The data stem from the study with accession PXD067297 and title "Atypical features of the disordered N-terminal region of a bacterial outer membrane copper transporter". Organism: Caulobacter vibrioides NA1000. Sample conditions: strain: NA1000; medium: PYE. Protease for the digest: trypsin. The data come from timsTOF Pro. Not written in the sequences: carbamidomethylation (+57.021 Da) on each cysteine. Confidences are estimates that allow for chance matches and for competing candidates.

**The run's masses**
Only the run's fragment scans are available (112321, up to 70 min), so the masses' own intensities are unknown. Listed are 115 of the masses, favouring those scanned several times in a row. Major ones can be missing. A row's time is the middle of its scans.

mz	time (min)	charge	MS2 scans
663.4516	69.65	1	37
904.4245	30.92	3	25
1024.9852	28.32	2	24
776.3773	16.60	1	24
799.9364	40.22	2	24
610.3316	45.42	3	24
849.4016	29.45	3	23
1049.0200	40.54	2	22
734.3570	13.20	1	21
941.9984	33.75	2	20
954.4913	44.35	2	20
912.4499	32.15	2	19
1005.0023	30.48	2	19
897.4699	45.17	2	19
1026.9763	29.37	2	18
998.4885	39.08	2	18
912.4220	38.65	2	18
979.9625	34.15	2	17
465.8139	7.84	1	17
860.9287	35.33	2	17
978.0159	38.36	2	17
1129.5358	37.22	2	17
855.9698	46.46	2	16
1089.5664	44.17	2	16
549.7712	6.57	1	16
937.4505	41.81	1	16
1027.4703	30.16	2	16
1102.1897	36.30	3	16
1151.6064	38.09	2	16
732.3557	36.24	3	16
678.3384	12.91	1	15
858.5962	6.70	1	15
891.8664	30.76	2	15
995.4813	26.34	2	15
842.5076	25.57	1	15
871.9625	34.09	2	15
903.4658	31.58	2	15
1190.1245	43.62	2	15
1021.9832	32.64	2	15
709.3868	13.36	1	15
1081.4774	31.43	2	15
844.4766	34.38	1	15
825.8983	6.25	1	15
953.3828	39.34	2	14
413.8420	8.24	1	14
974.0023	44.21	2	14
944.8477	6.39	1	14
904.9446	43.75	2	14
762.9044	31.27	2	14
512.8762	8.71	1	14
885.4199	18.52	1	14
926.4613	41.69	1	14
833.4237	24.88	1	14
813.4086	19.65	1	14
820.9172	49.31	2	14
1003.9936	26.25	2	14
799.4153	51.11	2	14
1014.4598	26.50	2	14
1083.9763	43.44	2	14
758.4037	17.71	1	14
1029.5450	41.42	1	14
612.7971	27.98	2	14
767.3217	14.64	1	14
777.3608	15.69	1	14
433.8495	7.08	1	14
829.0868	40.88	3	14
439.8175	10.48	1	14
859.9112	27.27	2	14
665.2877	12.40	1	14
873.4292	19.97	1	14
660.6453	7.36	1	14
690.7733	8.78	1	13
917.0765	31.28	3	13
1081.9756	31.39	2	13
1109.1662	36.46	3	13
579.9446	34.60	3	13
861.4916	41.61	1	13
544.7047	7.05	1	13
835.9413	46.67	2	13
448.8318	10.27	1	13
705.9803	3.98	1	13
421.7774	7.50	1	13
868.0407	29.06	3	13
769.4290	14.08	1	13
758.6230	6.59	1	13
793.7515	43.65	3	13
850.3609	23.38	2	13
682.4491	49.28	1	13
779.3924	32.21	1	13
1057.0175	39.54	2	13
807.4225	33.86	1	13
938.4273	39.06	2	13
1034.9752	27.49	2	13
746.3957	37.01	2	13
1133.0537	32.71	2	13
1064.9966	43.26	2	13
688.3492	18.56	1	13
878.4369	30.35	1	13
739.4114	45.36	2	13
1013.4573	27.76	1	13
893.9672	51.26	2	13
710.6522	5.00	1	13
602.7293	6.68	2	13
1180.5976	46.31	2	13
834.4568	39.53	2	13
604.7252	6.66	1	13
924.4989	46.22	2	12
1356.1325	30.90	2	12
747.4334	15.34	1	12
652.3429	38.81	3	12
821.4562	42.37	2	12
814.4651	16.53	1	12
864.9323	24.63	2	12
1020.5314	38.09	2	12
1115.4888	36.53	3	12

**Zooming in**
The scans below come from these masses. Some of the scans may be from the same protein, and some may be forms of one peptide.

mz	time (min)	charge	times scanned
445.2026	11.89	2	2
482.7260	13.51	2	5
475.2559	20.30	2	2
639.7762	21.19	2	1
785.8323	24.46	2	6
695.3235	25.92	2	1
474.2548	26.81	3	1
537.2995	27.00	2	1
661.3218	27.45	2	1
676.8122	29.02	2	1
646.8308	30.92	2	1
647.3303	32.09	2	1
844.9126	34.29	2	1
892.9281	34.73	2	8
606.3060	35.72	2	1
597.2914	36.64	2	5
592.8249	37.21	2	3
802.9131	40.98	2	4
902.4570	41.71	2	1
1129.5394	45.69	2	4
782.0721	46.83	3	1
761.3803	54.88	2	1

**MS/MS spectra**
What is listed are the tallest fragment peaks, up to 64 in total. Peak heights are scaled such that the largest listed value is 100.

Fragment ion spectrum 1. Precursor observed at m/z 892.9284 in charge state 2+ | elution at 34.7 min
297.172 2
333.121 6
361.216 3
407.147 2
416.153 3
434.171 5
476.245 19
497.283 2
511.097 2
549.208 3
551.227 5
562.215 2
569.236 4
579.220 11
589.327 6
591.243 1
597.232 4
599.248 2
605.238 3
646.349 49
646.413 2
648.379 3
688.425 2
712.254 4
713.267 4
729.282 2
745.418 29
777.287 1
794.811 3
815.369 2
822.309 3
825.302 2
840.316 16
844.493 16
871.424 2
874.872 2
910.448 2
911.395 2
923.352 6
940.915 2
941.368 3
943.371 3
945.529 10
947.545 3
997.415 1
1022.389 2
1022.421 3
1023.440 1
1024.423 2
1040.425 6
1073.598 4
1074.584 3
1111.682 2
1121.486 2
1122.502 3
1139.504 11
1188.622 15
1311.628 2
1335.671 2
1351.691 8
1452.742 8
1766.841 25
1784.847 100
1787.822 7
Sequences that fit:
- SGGMTYDQTVVGLDVSR, confident
Source protein: TonB-dependent outer membrane receptor (CCNA_01738, A0A0H3C848)
Peak labels: 361.22 -> y(3) +VSR | 476.25 -> y(4) +D | 589.33 -> y(5) +L | 646.35 -> y(6) +G | 745.42 -> y(7) +V | 844.49 -> y(8) +V | 945.53 -> y(9) +T | 1073.60 -> y(10) +Q | 1188.62 -> y(11) +D | 1351.69 -> y(12) +Y | 1452.74 -> y(13) +T | 333.12 -> b(4) | 434.17 -> b(5) +T | 597.23 -> b(6) +Y | 712.25 -> b(7) +D | 840.32 -> b(8) +Q | 941.37 -> b(9) +T | 1040.43 -> b(10) +V | 1139.50 -> b(11) +V | 416.15 -> b(5)-H2O | 579.22 -> b(6)-H2O | 822.31 -> b(8)-H2O | 923.35 -> b(9)-H2O | 1022.42 -> b(10)-H2O | 1121.49 -> b(11)-H2O | 569.24 -> a(6) | 1784.85 -> prec

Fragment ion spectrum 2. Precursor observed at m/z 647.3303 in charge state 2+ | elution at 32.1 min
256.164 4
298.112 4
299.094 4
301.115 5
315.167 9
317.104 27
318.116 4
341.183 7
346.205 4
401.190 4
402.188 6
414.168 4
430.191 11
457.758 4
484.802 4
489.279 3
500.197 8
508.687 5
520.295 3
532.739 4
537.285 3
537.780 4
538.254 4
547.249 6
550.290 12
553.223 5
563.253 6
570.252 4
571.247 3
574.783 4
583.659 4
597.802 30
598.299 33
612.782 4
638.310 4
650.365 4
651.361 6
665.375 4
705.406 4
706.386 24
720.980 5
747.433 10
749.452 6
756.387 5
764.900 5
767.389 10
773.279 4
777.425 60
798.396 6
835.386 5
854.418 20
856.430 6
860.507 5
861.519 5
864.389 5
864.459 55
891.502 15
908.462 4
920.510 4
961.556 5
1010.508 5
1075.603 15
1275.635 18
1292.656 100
Sequences that fit:
- SDNLSAGVVFQ[Deamidated]R, possible
Source protein: TonB-dependent outer membrane receptor (CCNA_01738, A0A0H3C848), if the peptide is right
Peak labels: 550.29 -> y(4) | 706.39 -> y(6) +GV | 777.43 -> y(7) +A | 864.46 -> y(8) +S | 489.28 -> y(9)^2 +L | 317.10 -> b(3) +SDN | 430.19 -> b(4) +L | 537.29 -> y(10)-H2O^2 | 537.78 -> y(10)-NH3^2 | 299.09 -> b(3)-H2O | 500.20 -> b(5)-NH3 | 570.25 -> b(6)-H2O | 571.25 -> b(6)-NH3 | 638.31 -> prec-H2O^2 | 256.16 -> int(GVV) | 315.17 -> int(NLS)

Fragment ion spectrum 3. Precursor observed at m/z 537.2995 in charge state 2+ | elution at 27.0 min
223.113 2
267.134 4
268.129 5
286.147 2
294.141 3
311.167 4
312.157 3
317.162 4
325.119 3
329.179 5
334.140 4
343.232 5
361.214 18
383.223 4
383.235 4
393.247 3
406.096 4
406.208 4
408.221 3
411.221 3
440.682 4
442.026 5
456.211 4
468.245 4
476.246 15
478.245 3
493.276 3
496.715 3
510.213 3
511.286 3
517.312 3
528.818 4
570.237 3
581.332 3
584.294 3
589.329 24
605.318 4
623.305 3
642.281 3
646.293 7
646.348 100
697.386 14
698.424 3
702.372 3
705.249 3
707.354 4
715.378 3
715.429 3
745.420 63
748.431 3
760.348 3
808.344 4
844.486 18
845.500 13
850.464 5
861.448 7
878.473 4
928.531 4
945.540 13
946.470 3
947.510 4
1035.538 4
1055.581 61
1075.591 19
Compared with scan 1, this peptide measures about 711.26 Da lighter. The peaks in common include that scan's y(3), y(4), y(5), y(6), y(7), y(8) and y(9).
Sequences that fit:
- QTVVGLDVSR, confident
Source protein: TonB-dependent outer membrane receptor (CCNA_01738, A0A0H3C848)
Peak labels: 361.21 -> y(3) +VSR | 476.25 -> y(4) +D | 589.33 -> y(5) +L | 646.35 -> y(6) +G | 745.42 -> y(7) +V | 844.49 -> y(8) +V | 945.54 -> y(9) +T | 329.18 -> b(3) +QTV | 311.17 -> b(3)-H2O | 312.16 -> b(3)-NH3 | 411.22 -> b(4)-NH3 | 468.25 -> b(5)-NH3 | 581.33 -> b(6)-NH3

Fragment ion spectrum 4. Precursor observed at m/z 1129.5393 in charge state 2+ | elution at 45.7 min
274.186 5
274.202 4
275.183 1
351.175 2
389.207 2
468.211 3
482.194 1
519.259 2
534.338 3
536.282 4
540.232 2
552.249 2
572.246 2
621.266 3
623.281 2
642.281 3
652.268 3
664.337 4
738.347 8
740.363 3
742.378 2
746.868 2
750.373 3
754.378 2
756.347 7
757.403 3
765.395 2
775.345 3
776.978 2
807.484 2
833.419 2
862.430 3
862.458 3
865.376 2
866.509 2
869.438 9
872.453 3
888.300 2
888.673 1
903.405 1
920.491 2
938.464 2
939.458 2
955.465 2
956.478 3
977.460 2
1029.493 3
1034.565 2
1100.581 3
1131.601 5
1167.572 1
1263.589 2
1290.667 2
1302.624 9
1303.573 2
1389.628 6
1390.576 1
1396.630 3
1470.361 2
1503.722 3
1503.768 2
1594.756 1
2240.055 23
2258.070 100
Sequences that fit:
- TTFYGSVLSPNNDPTGAFDVR, confident
Source protein: TonB-dependent outer membrane receptor (CCNA_01738, A0A0H3C848)
Peak labels: 274.19 -> y(2) +VR | 389.21 -> y(3) +D | 536.28 -> y(4) +F | 664.34 -> y(6) +GA | 765.40 -> y(7) +T | 862.43 -> y(8) +P | 977.46 -> y(9) +D | 1302.62 -> y(12) +PNN | 1389.63 -> y(13) +S | 756.35 -> b(7) | 869.44 -> b(8) +L | 956.48 -> b(9) +S | 1167.57 -> b(11) +PN | 1396.63 -> b(13) +ND | 1594.76 -> b(15) +PT | 519.26 -> y(4)-NH3 | 552.25 -> b(5)-H2O | 738.35 -> b(7)-H2O | 938.46 -> b(9)-H2O | 1263.59 -> b(12)-H2O | 2258.07 -> prec

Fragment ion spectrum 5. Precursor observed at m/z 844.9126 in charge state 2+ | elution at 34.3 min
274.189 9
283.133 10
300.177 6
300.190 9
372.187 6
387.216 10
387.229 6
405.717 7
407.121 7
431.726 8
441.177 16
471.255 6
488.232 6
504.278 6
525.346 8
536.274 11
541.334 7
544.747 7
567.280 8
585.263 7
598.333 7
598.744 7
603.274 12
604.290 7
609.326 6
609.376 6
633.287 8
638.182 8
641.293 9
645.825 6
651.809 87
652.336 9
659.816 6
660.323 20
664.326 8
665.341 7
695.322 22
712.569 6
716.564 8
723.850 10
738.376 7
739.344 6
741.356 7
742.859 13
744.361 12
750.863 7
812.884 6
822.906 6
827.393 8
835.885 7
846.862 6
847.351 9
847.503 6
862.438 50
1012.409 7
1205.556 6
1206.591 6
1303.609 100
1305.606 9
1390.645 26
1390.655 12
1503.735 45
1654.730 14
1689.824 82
Compared with scan 4, this peptide measures about 569.25 Da lighter. Shared peaks include scan 4's y(2), y(4) and y(8). Moved by the same mass: scan 4's b(8) to 300.19 (b(3) here), b(9) to 387.23 (b(4) here), b(13) to 827.39 (b(8) here).
Sequences that fit:
- SVLSPNNDPTGAFDVR, likely
Source protein: TonB-dependent outer membrane receptor (CCNA_01738, A0A0H3C848), if the peptide is right
Peak labels: 274.19 -> y(2) +VR | 536.27 -> y(4) +FD | 862.44 -> y(8) | 431.73 -> y(8)^2 | 1205.56 -> y(11) +NND | 603.27 -> y(11)^2 | 651.81 -> y(12)^2 +P | 695.32 -> y(13)^2 +S | 300.19 -> b(3) +SVL | 387.23 -> b(4) +S | 827.39 -> b(8) | 372.19 -> y(3)-NH3 | 742.86 -> y(14)-H2O^2 | 441.18 -> int(PNND)

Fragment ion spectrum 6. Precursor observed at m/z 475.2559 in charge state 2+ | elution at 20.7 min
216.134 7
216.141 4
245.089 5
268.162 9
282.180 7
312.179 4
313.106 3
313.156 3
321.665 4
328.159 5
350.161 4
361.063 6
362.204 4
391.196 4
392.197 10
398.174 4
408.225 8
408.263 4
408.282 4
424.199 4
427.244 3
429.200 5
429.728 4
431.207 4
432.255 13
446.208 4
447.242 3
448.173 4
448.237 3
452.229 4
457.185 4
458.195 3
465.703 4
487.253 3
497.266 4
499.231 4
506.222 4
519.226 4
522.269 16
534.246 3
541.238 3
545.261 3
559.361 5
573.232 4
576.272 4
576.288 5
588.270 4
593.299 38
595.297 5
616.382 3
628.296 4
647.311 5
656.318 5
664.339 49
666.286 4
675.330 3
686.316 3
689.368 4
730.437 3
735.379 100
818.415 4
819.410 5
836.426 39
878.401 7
Sequences that fit:
- LTAAANFNK, confident
Source protein: TonB-dependent outer membrane receptor (CCNA_01738, A0A0H3C848)
Peak labels: 408.23 -> y(3) +FNK | 522.27 -> y(4) +N | 593.30 -> y(5) +A | 664.34 -> y(6) +A | 735.38 -> y(7) +A | 836.43 -> y(8) +T | 689.37 -> b(7) | 391.20 -> y(3)-NH3 | 576.27 -> y(5)-NH3 | 647.31 -> y(6)-NH3 | 818.42 -> y(8)-H2O | 819.41 -> y(8)-NH3 | 268.16 -> b(3)-H2O | 328.16 -> int(AAAN)

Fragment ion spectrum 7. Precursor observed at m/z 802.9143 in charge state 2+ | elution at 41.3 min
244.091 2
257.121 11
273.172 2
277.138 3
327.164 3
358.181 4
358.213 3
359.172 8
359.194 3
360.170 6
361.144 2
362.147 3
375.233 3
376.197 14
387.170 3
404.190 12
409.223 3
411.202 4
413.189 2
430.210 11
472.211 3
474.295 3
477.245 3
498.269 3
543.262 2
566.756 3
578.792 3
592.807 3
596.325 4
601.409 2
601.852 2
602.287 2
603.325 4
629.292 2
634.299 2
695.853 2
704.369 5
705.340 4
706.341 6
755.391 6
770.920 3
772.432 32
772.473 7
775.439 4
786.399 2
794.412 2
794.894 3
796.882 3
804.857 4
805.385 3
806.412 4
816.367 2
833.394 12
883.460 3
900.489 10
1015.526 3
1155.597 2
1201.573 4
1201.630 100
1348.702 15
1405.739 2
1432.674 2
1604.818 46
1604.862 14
Sequences that fit:
- AQGFPGFQPSNVLSR, confident
Source protein: TonB-dependent outer membrane receptor (CCNA_01738, A0A0H3C848)
Peak labels: 375.23 -> y(3) +LSR | 474.30 -> y(4) +V | 772.43 -> y(7) +PSN | 900.49 -> y(8) +Q | 1201.63 -> y(11) +PGF | 1348.70 -> y(12) +F | 1405.74 -> y(13) +G | 257.12 -> b(3) +AQG | 404.19 -> b(4) +F | 705.34 -> b(7) +PGF | 833.39 -> b(8) +Q | 358.21 -> y(3)-NH3 | 755.39 -> y(7)-NH3 | 883.46 -> y(8)-NH3 | 592.81 -> y(11)-NH3^2 | 387.17 -> b(4)-NH3 | 816.37 -> b(8)-NH3 | 376.20 -> a(4) | 794.41 -> prec-NH3^2 | 1604.82 -> prec | 359.17 -> int(GFPG) | 430.21 -> int(QGFP)

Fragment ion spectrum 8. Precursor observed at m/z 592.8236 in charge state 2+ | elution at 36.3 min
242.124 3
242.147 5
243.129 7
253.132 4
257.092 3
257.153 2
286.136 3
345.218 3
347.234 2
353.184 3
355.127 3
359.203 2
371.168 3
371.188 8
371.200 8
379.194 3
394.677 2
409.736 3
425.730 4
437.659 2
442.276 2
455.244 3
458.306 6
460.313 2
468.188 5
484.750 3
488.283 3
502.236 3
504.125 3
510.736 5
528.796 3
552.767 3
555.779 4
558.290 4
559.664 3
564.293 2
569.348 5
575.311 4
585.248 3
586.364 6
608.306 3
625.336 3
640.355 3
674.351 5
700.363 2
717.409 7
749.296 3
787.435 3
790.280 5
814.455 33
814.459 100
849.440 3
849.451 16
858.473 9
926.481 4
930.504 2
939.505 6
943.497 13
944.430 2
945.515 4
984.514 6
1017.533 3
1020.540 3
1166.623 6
Sequences that fit:
- GALEPMQLAVR, confident
Source protein: Putative transcription activator protein HfaB (hfaB, P27343)
Peak labels: 345.22 -> y(3) +AVR | 458.31 -> y(4) +L | 586.36 -> y(5) +Q | 717.41 -> y(6) +M | 359.20 -> y(6)^2 | 814.46 -> y(7) +P | 943.50 -> y(8) +E | 528.80 -> y(9)^2 +L | 242.15 -> b(3) +GAL | 371.19 -> b(4) +E | 569.35 -> y(5)-NH3 | 926.48 -> y(8)-NH3 | 353.18 -> b(4)-H2O

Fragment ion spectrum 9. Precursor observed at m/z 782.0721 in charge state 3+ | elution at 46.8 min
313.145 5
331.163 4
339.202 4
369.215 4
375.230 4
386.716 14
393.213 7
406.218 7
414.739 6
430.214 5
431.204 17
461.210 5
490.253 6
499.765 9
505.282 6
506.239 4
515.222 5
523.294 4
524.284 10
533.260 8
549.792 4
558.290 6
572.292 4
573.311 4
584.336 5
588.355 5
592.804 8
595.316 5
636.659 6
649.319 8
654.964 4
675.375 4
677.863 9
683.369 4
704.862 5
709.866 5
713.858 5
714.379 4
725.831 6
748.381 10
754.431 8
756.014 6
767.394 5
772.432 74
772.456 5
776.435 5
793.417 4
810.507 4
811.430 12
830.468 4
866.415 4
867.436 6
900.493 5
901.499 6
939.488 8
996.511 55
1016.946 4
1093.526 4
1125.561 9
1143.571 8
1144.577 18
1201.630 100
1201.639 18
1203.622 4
Against scan 7, this peptide measures about 739.38 Da heavier. Shared peaks include that scan's y(3), y(7), y(8) and y(11). Moved by the same mass: that scan's b(3) to 996.51 (b(12) here), b(4) to 1143.57 (b(13) here).
Sequences that fit:
- GPITTAAAGAQGFPGFQPSNVLSR, confident
Source protein: TonB-dependent outer membrane receptor (CCNA_01738, A0A0H3C848)
Peak labels: 375.23 -> y(3) +LSR | 588.36 -> y(5) +NV | 675.38 -> y(6) +S | 772.43 -> y(7) +P | 386.72 -> y(7)^2 | 900.49 -> y(8) +Q | 524.28 -> y(9)^2 +F | 1201.63 -> y(11) +PG | 767.39 -> y(14)^2 +QGF | 369.22 -> b(4) | 683.37 -> b(8) | 811.43 -> b(10) +GA | 939.49 -> b(11) +Q | 996.51 -> b(12) +G | 1143.57 -> b(13) +F | 754.43 -> y(7)-H2O | 592.80 -> y(11)-NH3^2 | 523.29 -> b(6)-H2O | 793.42 -> b(10)-H2O | 1125.56 -> b(13)-H2O

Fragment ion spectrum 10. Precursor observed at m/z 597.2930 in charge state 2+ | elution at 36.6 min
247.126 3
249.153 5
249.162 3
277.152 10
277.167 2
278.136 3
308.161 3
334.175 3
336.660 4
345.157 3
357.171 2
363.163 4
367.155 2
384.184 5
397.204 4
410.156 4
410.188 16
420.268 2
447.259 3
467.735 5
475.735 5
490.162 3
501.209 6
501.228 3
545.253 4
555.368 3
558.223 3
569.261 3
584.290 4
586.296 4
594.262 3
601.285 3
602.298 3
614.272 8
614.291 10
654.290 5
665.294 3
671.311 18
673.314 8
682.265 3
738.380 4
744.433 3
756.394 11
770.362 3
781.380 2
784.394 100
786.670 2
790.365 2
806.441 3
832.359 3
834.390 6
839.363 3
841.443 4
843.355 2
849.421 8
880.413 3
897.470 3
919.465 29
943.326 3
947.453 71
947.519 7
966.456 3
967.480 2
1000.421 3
Sequences that fit:
- DRDNIGLYLD, confident
Source protein: TonB-dependent outer membrane receptor (CCNA_01738, A0A0H3C848)
Peak labels: 247.13 -> y(2) +LD | 410.19 -> y(3) +Y | 501.21 -> b(4) | 614.29 -> b(5) +I | 671.31 -> b(6) +G | 784.39 -> b(7) +L | 947.45 -> b(8) +Y | 654.29 -> b(6)-NH3 | 384.18 -> b(7)-NH3^2 | 586.30 -> a(5) | 919.47 -> a(8) | 334.18 -> int(GLY) | 447.26 -> int(IGLY)

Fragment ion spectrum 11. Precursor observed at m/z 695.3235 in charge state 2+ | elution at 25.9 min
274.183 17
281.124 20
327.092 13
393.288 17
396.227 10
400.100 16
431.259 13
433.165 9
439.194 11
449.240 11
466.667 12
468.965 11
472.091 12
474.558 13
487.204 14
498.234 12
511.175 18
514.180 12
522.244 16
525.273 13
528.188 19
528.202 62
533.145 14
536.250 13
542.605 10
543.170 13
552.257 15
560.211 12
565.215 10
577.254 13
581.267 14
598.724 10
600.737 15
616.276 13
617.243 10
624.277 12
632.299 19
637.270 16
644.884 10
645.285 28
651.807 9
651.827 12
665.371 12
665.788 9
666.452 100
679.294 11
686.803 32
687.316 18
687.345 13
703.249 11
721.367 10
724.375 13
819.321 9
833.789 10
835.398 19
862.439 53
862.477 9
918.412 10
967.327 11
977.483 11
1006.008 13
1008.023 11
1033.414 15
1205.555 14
Compared with scan 4, the neutral mass is about 868.43 Da lighter. Shared peaks include scan 4's y(2) and y(8). Shifted by that mass: scan 4's b(13) to 528.20 (b(5) here).
Sequences that fit:
- SPNNDPTGAFDVR, likely
Source protein: TonB-dependent outer membrane receptor (CCNA_01738, A0A0H3C848), if the peptide is right
Peak labels: 274.18 -> y(2) +VR | 862.44 -> y(8) | 977.48 -> y(9) +D | 1205.56 -> y(11) +NN | 651.81 -> y(12)^2 +P | 528.20 -> b(5) | 281.12 -> b(3)-H2O | 511.18 -> b(5)-NH3 | 686.80 -> prec-NH3^2

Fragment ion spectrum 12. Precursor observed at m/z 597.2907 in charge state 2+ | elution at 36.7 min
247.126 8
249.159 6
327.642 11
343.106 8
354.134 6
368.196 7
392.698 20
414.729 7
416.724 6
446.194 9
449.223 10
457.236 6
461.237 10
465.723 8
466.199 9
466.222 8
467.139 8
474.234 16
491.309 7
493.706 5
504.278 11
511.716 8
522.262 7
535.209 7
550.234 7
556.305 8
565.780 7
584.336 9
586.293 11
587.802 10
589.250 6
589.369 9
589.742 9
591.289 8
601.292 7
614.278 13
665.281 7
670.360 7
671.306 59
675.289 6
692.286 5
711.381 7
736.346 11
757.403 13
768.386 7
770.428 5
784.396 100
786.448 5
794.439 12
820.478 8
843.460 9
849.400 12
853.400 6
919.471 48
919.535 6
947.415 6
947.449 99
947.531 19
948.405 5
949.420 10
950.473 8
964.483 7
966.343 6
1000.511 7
Sequences that fit:
- DRDNIGLYLD, possible
Source protein: TonB-dependent outer membrane receptor (CCNA_01738, A0A0H3C848), if the peptide is right
Peak labels: 247.13 -> y(2) +LD | 614.28 -> b(5) | 671.31 -> b(6) +G | 784.40 -> b(7) +L | 392.70 -> b(7)^2 | 947.45 -> b(8) +Y | 474.23 -> b(8)^2 | 327.64 -> b(6)-NH3^2 | 522.26 -> b(9)-NH3^2 | 586.29 -> a(5)

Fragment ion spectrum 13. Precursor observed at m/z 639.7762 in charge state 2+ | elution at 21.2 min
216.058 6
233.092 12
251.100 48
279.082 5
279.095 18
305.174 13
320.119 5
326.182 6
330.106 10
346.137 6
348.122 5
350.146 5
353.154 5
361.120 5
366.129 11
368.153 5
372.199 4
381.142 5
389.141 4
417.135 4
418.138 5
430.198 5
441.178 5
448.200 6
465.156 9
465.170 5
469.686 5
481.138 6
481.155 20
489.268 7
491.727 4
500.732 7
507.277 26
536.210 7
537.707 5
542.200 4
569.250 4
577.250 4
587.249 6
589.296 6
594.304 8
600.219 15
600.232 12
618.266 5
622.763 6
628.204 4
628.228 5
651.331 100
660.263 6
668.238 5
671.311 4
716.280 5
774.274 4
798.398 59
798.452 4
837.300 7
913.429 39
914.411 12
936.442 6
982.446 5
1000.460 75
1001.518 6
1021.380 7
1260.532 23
Sequences that fit:
- DYSDFGSTTTGK, confident
Source protein: TonB-dependent outer membrane receptor (CCNA_01738, A0A0H3C848)
Peak labels: 507.28 -> y(5) | 594.30 -> y(6) +S | 651.33 -> y(7) +G | 798.40 -> y(8) +F | 913.43 -> y(9) +D | 1000.46 -> y(10) +S | 500.73 -> y(10)^2 | 279.10 -> b(2) +DY | 366.13 -> b(3) +S | 481.16 -> b(4) +D | 628.23 -> b(5) +F | 489.27 -> y(5)-H2O | 982.45 -> y(10)-H2O | 491.73 -> y(10)-H2O^2 | 348.12 -> b(3)-H2O | 251.10 -> a(2) | 600.23 -> a(5)

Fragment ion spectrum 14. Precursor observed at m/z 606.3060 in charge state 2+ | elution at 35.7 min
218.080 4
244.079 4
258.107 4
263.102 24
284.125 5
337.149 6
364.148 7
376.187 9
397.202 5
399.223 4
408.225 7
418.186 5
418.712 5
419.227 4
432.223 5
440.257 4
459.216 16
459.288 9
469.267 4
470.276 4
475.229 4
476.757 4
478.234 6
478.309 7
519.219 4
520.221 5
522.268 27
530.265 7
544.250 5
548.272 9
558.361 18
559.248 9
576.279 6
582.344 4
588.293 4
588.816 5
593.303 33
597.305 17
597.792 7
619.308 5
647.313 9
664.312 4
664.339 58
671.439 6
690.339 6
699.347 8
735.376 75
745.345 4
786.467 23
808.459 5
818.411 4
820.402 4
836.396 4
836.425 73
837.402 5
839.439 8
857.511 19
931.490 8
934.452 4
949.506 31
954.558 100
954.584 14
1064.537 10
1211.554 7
Compared with scan 6, the neutral mass is about 262.10 Da heavier. The peaks in common include that scan's y(3), y(4), y(5), y(6), y(7) and y(8).
Sequences that fit:
- FDLTAAANFNK, confident
Source protein: TonB-dependent outer membrane receptor (CCNA_01738, A0A0H3C848)
Peak labels: 408.23 -> y(3) +FNK | 522.27 -> y(4) +N | 593.30 -> y(5) +A | 664.34 -> y(6) +A | 735.38 -> y(7) +A | 836.43 -> y(8) +T | 418.71 -> y(8)^2 | 949.51 -> y(9) +L | 1064.54 -> y(10) +D | 263.10 -> b(2) +FD | 376.19 -> b(3) +L | 548.27 -> b(5) +TA | 619.31 -> b(6) +A | 690.34 -> b(7) +A | 576.28 -> y(5)-NH3 | 647.31 -> y(6)-NH3 | 818.41 -> y(8)-H2O | 931.49 -> y(9)-H2O | 459.22 -> b(4)-H2O | 530.27 -> b(5)-H2O | 597.31 -> prec-H2O^2 | 597.79 -> prec-NH3^2
Another precursor seems to contribute: EGAPADLVAQLK [z=2] - 258.11 -> b(3) | 558.36 -> y(5) | 671.44 -> y(6) | 786.47 -> y(7) | 857.51 -> y(8) | 954.56 -> y(9)

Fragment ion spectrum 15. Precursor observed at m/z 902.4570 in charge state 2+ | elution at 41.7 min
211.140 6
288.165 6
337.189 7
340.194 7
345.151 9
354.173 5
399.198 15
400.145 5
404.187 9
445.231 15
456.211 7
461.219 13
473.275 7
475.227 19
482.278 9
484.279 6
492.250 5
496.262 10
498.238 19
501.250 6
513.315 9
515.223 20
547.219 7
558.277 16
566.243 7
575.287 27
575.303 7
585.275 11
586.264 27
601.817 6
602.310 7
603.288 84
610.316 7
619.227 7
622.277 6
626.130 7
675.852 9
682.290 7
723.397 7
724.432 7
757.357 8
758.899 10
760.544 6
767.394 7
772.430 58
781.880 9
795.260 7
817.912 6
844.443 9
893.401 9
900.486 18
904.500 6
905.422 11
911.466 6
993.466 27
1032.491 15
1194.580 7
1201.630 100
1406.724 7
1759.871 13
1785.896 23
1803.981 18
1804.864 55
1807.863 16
Relative to scan 7, this peptide measures about 199.09 Da heavier. Shared peaks include that scan's y(7), y(8) and y(11). Moved by the same mass: scan 7's b(4) to 603.29 (b(7) here), b(8) to 1032.49 (b(11) here).
Sequences that fit:
- AAGAQGFPGFQPSNVLSR, probable
Source protein: TonB-dependent outer membrane receptor (CCNA_01738, A0A0H3C848)
Peak labels: 772.43 -> y(7) | 900.49 -> y(8) +Q | 1201.63 -> y(11) +PGF | 767.39 -> y(14)^2 +QGF | 399.20 -> b(5) | 603.29 -> b(7) +GF | 757.36 -> b(9) +PG | 1032.49 -> b(11) +FQ | 585.28 -> b(7)-H2O | 586.26 -> b(7)-NH3

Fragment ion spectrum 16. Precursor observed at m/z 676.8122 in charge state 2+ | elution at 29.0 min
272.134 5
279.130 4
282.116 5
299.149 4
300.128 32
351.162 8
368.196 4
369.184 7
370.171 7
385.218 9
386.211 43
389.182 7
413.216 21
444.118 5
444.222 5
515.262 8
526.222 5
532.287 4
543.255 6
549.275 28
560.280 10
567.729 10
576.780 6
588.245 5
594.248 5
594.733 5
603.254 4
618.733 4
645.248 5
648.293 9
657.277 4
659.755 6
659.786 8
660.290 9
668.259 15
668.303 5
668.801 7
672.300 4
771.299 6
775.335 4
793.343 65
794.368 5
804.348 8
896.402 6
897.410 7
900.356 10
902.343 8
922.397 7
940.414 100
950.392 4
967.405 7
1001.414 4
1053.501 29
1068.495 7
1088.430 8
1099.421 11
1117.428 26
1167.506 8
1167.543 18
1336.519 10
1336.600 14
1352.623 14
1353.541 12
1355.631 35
Sequences that fit:
- ANNLFDEYPNR, confident
Source protein: TonB-dependent outer membrane receptor (CCNA_01738, A0A0H3C848)
Peak labels: 386.21 -> y(3) +PNR | 549.28 -> y(4) +Y | 793.34 -> y(6) +DE | 940.41 -> y(7) +F | 1053.50 -> y(8) +L | 1167.54 -> y(9) +N | 300.13 -> b(3) +ANN | 413.22 -> b(4) +L | 560.28 -> b(5) +F | 804.35 -> b(7) +DE | 967.41 -> b(8) +Y | 369.18 -> y(3)-NH3 | 775.34 -> y(6)-H2O | 922.40 -> y(7)-H2O | 282.12 -> b(3)-H2O | 543.26 -> b(5)-NH3 | 950.39 -> b(8)-NH3 | 272.13 -> a(3) | 385.22 -> a(4) | 532.29 -> a(5) | 668.30 -> prec-NH3^2 | 1352.62 -> prec | 668.80 -> prec-NH3^2 13C

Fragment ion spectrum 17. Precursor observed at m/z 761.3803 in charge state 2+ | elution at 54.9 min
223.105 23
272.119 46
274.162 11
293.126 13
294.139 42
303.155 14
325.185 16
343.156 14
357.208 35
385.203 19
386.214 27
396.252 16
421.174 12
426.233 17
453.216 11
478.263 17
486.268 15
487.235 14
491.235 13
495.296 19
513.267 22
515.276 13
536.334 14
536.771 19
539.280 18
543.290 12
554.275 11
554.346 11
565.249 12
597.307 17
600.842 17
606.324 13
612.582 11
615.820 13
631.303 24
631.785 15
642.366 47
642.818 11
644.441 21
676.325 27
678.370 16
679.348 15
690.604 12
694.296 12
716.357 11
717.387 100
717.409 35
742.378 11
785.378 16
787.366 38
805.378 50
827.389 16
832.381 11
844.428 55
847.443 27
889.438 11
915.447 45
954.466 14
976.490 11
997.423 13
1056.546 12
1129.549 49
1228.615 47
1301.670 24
Sequences that fit:
- GVDIGAYEPLNVAFG, confident
Source protein: TonB-dependent outer membrane receptor (CCNA_01738, A0A0H3C848)
Peak labels: 223.11 -> y(2) +FG | 294.14 -> y(3) +A | 717.39 -> y(7) | 272.12 -> b(3) +GVD | 385.20 -> b(4) +I | 513.27 -> b(6) +GA | 676.33 -> b(7) +Y | 805.38 -> b(8) +E | 1129.55 -> b(11) +PLN | 1228.62 -> b(12) +V | 787.37 -> b(8)-H2O | 357.21 -> a(4) | 325.19 -> int(PLN)

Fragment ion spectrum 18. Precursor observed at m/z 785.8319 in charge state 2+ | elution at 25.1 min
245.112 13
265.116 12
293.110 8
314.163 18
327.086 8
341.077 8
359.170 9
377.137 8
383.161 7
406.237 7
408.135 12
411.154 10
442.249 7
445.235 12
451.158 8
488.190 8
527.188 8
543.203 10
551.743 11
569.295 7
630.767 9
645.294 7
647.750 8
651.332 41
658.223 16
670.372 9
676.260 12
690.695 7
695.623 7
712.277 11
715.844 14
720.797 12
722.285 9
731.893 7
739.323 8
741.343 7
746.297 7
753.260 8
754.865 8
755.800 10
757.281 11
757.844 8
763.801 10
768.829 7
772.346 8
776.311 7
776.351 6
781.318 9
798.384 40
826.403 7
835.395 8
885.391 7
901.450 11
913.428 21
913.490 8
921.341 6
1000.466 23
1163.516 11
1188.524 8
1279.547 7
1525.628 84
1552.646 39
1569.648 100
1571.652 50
Compared with scan 13, this peptide measures about 292.11 Da heavier. Recurring here: scan 13's y(7), y(8), y(9) and y(10).
Sequences that fit:
- YEDYSDFGSTTTGK, confident
Source protein: TonB-dependent outer membrane receptor (CCNA_01738, A0A0H3C848)
Peak labels: 406.24 -> y(4) | 651.33 -> y(7) +GST | 798.38 -> y(8) +F | 913.43 -> y(9) +D | 1000.47 -> y(10) +S | 1163.52 -> y(11) +Y | 293.11 -> b(2) +YE | 408.14 -> b(3) +D | 658.22 -> b(5) +YS | 630.77 -> y(12)-H2O^2 | 265.12 -> a(2)

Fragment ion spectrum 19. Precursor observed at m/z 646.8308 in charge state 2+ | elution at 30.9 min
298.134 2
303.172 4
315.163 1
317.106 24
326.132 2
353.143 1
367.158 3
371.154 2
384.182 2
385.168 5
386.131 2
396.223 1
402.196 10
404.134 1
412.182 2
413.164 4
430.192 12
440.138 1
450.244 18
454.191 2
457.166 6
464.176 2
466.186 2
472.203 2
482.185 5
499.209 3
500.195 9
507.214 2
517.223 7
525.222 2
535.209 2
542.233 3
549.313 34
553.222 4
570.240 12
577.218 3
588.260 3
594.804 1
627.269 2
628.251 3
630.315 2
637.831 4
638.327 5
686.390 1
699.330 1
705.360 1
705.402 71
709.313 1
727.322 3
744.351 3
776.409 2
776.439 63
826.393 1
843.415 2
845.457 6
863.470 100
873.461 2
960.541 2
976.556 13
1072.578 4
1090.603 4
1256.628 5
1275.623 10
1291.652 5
Sequences that fit:
- SDNLSAGVVFQR, confident
Source protein: TonB-dependent outer membrane receptor (CCNA_01738, A0A0H3C848)
Peak labels: 450.24 -> y(3) +FQR | 549.31 -> y(4) +V | 705.40 -> y(6) +GV | 776.44 -> y(7) +A | 863.47 -> y(8) +S | 976.56 -> y(9) +L | 1090.60 -> y(10) +N | 317.11 -> b(3) +SDN | 430.19 -> b(4) +L | 517.22 -> b(5) +S | 588.26 -> b(6) +A | 744.35 -> b(8) +GV | 843.42 -> b(9) +V | 845.46 -> y(8)-H2O | 1072.58 -> y(10)-H2O | 594.80 -> y(11)-NH3^2 | 412.18 -> b(4)-H2O | 413.16 -> b(4)-NH3 | 499.21 -> b(5)-H2O | 500.20 -> b(5)-NH3 | 627.27 -> b(7)-H2O | 628.25 -> b(7)-NH3 | 727.32 -> b(8)-NH3 | 826.39 -> b(9)-NH3 | 402.20 -> a(4) | 637.83 -> prec-H2O^2 | 315.16 -> int(NLS) | 638.33 -> prec-H2O^2 13C

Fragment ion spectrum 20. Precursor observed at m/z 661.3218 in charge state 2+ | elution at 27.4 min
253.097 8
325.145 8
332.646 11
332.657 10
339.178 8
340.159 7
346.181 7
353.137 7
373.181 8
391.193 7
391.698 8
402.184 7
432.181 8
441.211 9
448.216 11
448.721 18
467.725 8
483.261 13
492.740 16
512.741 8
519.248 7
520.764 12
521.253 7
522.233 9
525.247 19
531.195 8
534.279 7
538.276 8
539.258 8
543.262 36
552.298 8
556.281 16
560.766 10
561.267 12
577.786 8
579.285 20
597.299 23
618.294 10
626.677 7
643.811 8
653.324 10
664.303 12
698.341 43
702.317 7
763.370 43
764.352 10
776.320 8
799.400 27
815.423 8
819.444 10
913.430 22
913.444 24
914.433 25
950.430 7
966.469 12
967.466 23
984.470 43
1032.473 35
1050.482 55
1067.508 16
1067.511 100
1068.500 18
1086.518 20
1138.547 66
Sequences that fit:
- TPANVNTTNATAF, confident
Source protein: TonB-dependent outer membrane receptor (CCNA_01738, A0A0H3C848)
Peak labels: 483.26 -> b(5) | 597.30 -> b(6) +N | 698.34 -> b(7) +T | 799.40 -> b(8) +T | 913.44 -> b(9) +N | 984.47 -> b(10) +A | 391.19 -> y(4)-H2O | 579.29 -> b(6)-H2O | 966.47 -> b(10)-H2O | 967.47 -> b(10)-NH3 | 1067.51 -> b(11)-H2O | 1068.50 -> b(11)-NH3 | 1138.55 -> b(12)-H2O

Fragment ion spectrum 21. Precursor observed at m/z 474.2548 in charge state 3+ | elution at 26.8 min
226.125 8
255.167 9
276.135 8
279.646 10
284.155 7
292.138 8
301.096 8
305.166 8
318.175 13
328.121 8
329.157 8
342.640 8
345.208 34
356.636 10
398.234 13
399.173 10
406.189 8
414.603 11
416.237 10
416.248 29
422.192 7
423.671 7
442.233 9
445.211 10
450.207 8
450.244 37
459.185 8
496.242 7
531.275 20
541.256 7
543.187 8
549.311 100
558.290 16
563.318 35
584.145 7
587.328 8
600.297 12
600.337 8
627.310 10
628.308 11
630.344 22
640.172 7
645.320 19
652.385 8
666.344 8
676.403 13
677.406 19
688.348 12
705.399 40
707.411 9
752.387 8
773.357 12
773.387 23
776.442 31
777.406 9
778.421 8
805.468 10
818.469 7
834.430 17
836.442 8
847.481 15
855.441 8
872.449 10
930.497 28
Relative to scan 19, this peptide measures about 128.10 Da heavier. Shared peaks include that scan's y(3), y(4), y(6) and y(7). Moved by the same mass: scan 19's b(3) to 445.21 (b(4) here), b(4) to 558.29 (b(5) here), b(5) to 645.32 (b(6) here), b(8) to 872.45 (b(9) here).
Sequences that fit:
- KSDNLSAGVVFQR, confident
Source protein: TonB-dependent outer membrane receptor (CCNA_01738, A0A0H3C848)
Peak labels: 450.24 -> y(3) +FQR | 549.31 -> y(4) +V | 705.40 -> y(6) +GV | 776.44 -> y(7) +A | 445.21 -> b(4) | 558.29 -> b(5) +L | 279.65 -> b(5)^2 | 645.32 -> b(6) +S | 773.39 -> b(8) +AG | 872.45 -> b(9) +V | 541.26 -> b(5)-NH3 | 627.31 -> b(6)-H2O

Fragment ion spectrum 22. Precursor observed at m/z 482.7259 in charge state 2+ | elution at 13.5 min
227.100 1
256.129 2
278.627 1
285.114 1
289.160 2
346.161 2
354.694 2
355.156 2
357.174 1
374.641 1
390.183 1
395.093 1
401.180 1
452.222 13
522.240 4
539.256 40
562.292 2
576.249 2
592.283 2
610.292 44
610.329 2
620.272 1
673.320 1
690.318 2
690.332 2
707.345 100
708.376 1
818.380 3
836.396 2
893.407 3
Sequences that fit:
- AGEPASYNR, confident
Source protein: TonB-dependent outer membrane receptor (CCNA_01738, A0A0H3C848)
Peak labels: 289.16 -> y(2) +NR | 452.22 -> y(3) +Y | 539.26 -> y(4) +S | 610.29 -> y(5) +A | 707.35 -> y(6) +P | 836.40 -> y(7) +E | 893.41 -> y(8) +G | 355.16 -> b(4) | 592.28 -> y(5)-H2O | 690.32 -> y(6)-NH3 | 818.38 -> y(7)-H2O | 227.10 -> int(EP) | 256.13 -> int(PAS)

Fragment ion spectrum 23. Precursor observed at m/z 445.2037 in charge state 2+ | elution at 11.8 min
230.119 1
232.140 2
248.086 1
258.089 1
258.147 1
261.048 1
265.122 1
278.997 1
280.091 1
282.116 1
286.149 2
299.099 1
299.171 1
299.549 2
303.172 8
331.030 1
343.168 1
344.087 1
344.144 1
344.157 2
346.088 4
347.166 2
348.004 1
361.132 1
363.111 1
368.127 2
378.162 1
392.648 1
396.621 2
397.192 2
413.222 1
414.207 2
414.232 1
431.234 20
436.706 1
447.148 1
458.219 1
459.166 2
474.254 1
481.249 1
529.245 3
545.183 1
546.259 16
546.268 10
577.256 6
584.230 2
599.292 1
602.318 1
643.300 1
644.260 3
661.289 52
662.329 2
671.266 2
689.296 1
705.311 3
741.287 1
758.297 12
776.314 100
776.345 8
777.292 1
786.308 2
Sequences that fit:
- IDDDQAGR, confident
Source protein: TonB-dependent outer membrane receptor (CCNA_01738, A0A0H3C848)
Peak labels: 232.14 -> y(2) +GR | 303.17 -> y(3) +A | 431.23 -> y(4) +Q | 546.26 -> y(5) +D | 661.29 -> y(6) +D | 776.31 -> y(7) +D | 344.14 -> b(3) +IDD | 459.17 -> b(4) +D | 286.15 -> y(3)-NH3 | 413.22 -> y(4)-H2O | 414.21 -> y(4)-NH3 | 265.12 -> y(5)-NH3^2 | 644.26 -> y(6)-NH3 | 758.30 -> y(7)-H2O | 346.09 -> int(DDD)

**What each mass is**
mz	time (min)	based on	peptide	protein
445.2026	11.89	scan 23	IDDDQAGR	TonB-dependent outer membrane receptor (A0A0H3C848)
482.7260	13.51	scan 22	AGEPASYNR	TonB-dependent outer membrane receptor (A0A0H3C848)
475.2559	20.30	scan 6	LTAAANFNK	TonB-dependent outer membrane receptor (A0A0H3C848)
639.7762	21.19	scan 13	DYSDFGSTTTGK	TonB-dependent outer membrane receptor (A0A0H3C848)
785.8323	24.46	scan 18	YEDYSDFGSTTTGK	TonB-dependent outer membrane receptor (A0A0H3C848)
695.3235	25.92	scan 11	SPNNDPTGAFDVR (uncertain)	TonB-dependent outer membrane receptor (A0A0H3C848), if the peptide is right
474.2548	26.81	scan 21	KSDNLSAGVVFQR	TonB-dependent outer membrane receptor (A0A0H3C848)
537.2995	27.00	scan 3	QTVVGLDVSR	TonB-dependent outer membrane receptor (A0A0H3C848)
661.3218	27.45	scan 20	TPANVNTTNATAF	TonB-dependent outer membrane receptor (A0A0H3C848)
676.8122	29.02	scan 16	ANNLFDEYPNR	TonB-dependent outer membrane receptor (A0A0H3C848)
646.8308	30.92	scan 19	SDNLSAGVVFQR	TonB-dependent outer membrane receptor (A0A0H3C848)
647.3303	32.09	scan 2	SDNLSAGVVFQ[Deamidated]R (uncertain)	TonB-dependent outer membrane receptor (A0A0H3C848), if the peptide is right
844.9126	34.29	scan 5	SVLSPNNDPTGAFDVR (uncertain)	TonB-dependent outer membrane receptor (A0A0H3C848), if the peptide is right
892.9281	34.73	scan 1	SGGMTYDQTVVGLDVSR	TonB-dependent outer membrane receptor (A0A0H3C848)
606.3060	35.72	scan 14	FDLTAAANFNK	TonB-dependent outer membrane receptor (A0A0H3C848)
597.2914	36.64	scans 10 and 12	DRDNIGLYLD	TonB-dependent outer membrane receptor (A0A0H3C848)
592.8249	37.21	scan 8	GALEPMQLAVR	hfaB
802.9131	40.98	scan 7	AQGFPGFQPSNVLSR	TonB-dependent outer membrane receptor (A0A0H3C848)
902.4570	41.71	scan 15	AAGAQGFPGFQPSNVLSR	TonB-dependent outer membrane receptor (A0A0H3C848)
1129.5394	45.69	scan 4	TTFYGSVLSPNNDPTGAFDVR	TonB-dependent outer membrane receptor (A0A0H3C848)
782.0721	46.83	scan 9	GPITTAAAGAQGFPGFQPSNVLSR	TonB-dependent outer membrane receptor (A0A0H3C848)
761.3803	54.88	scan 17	GVDIGAYEPLNVAFG	TonB-dependent outer membrane receptor (A0A0H3C848)

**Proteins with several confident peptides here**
- Scans 1, 3, 4, 6, 7, 9, 10, 13, 14, 15, 16, 17, 18, 19, 20, 21, 22 and 23: 18 peptides of TonB-dependent outer membrane receptor (CCNA_01738, A0A0H3C848). These scans cover residues 376-407, 419-461, 478-491, 563-575, 646-664, 720-740 and 765-788 of its 809 residues. Scans 2, 5, 11 and 12 may belong here too.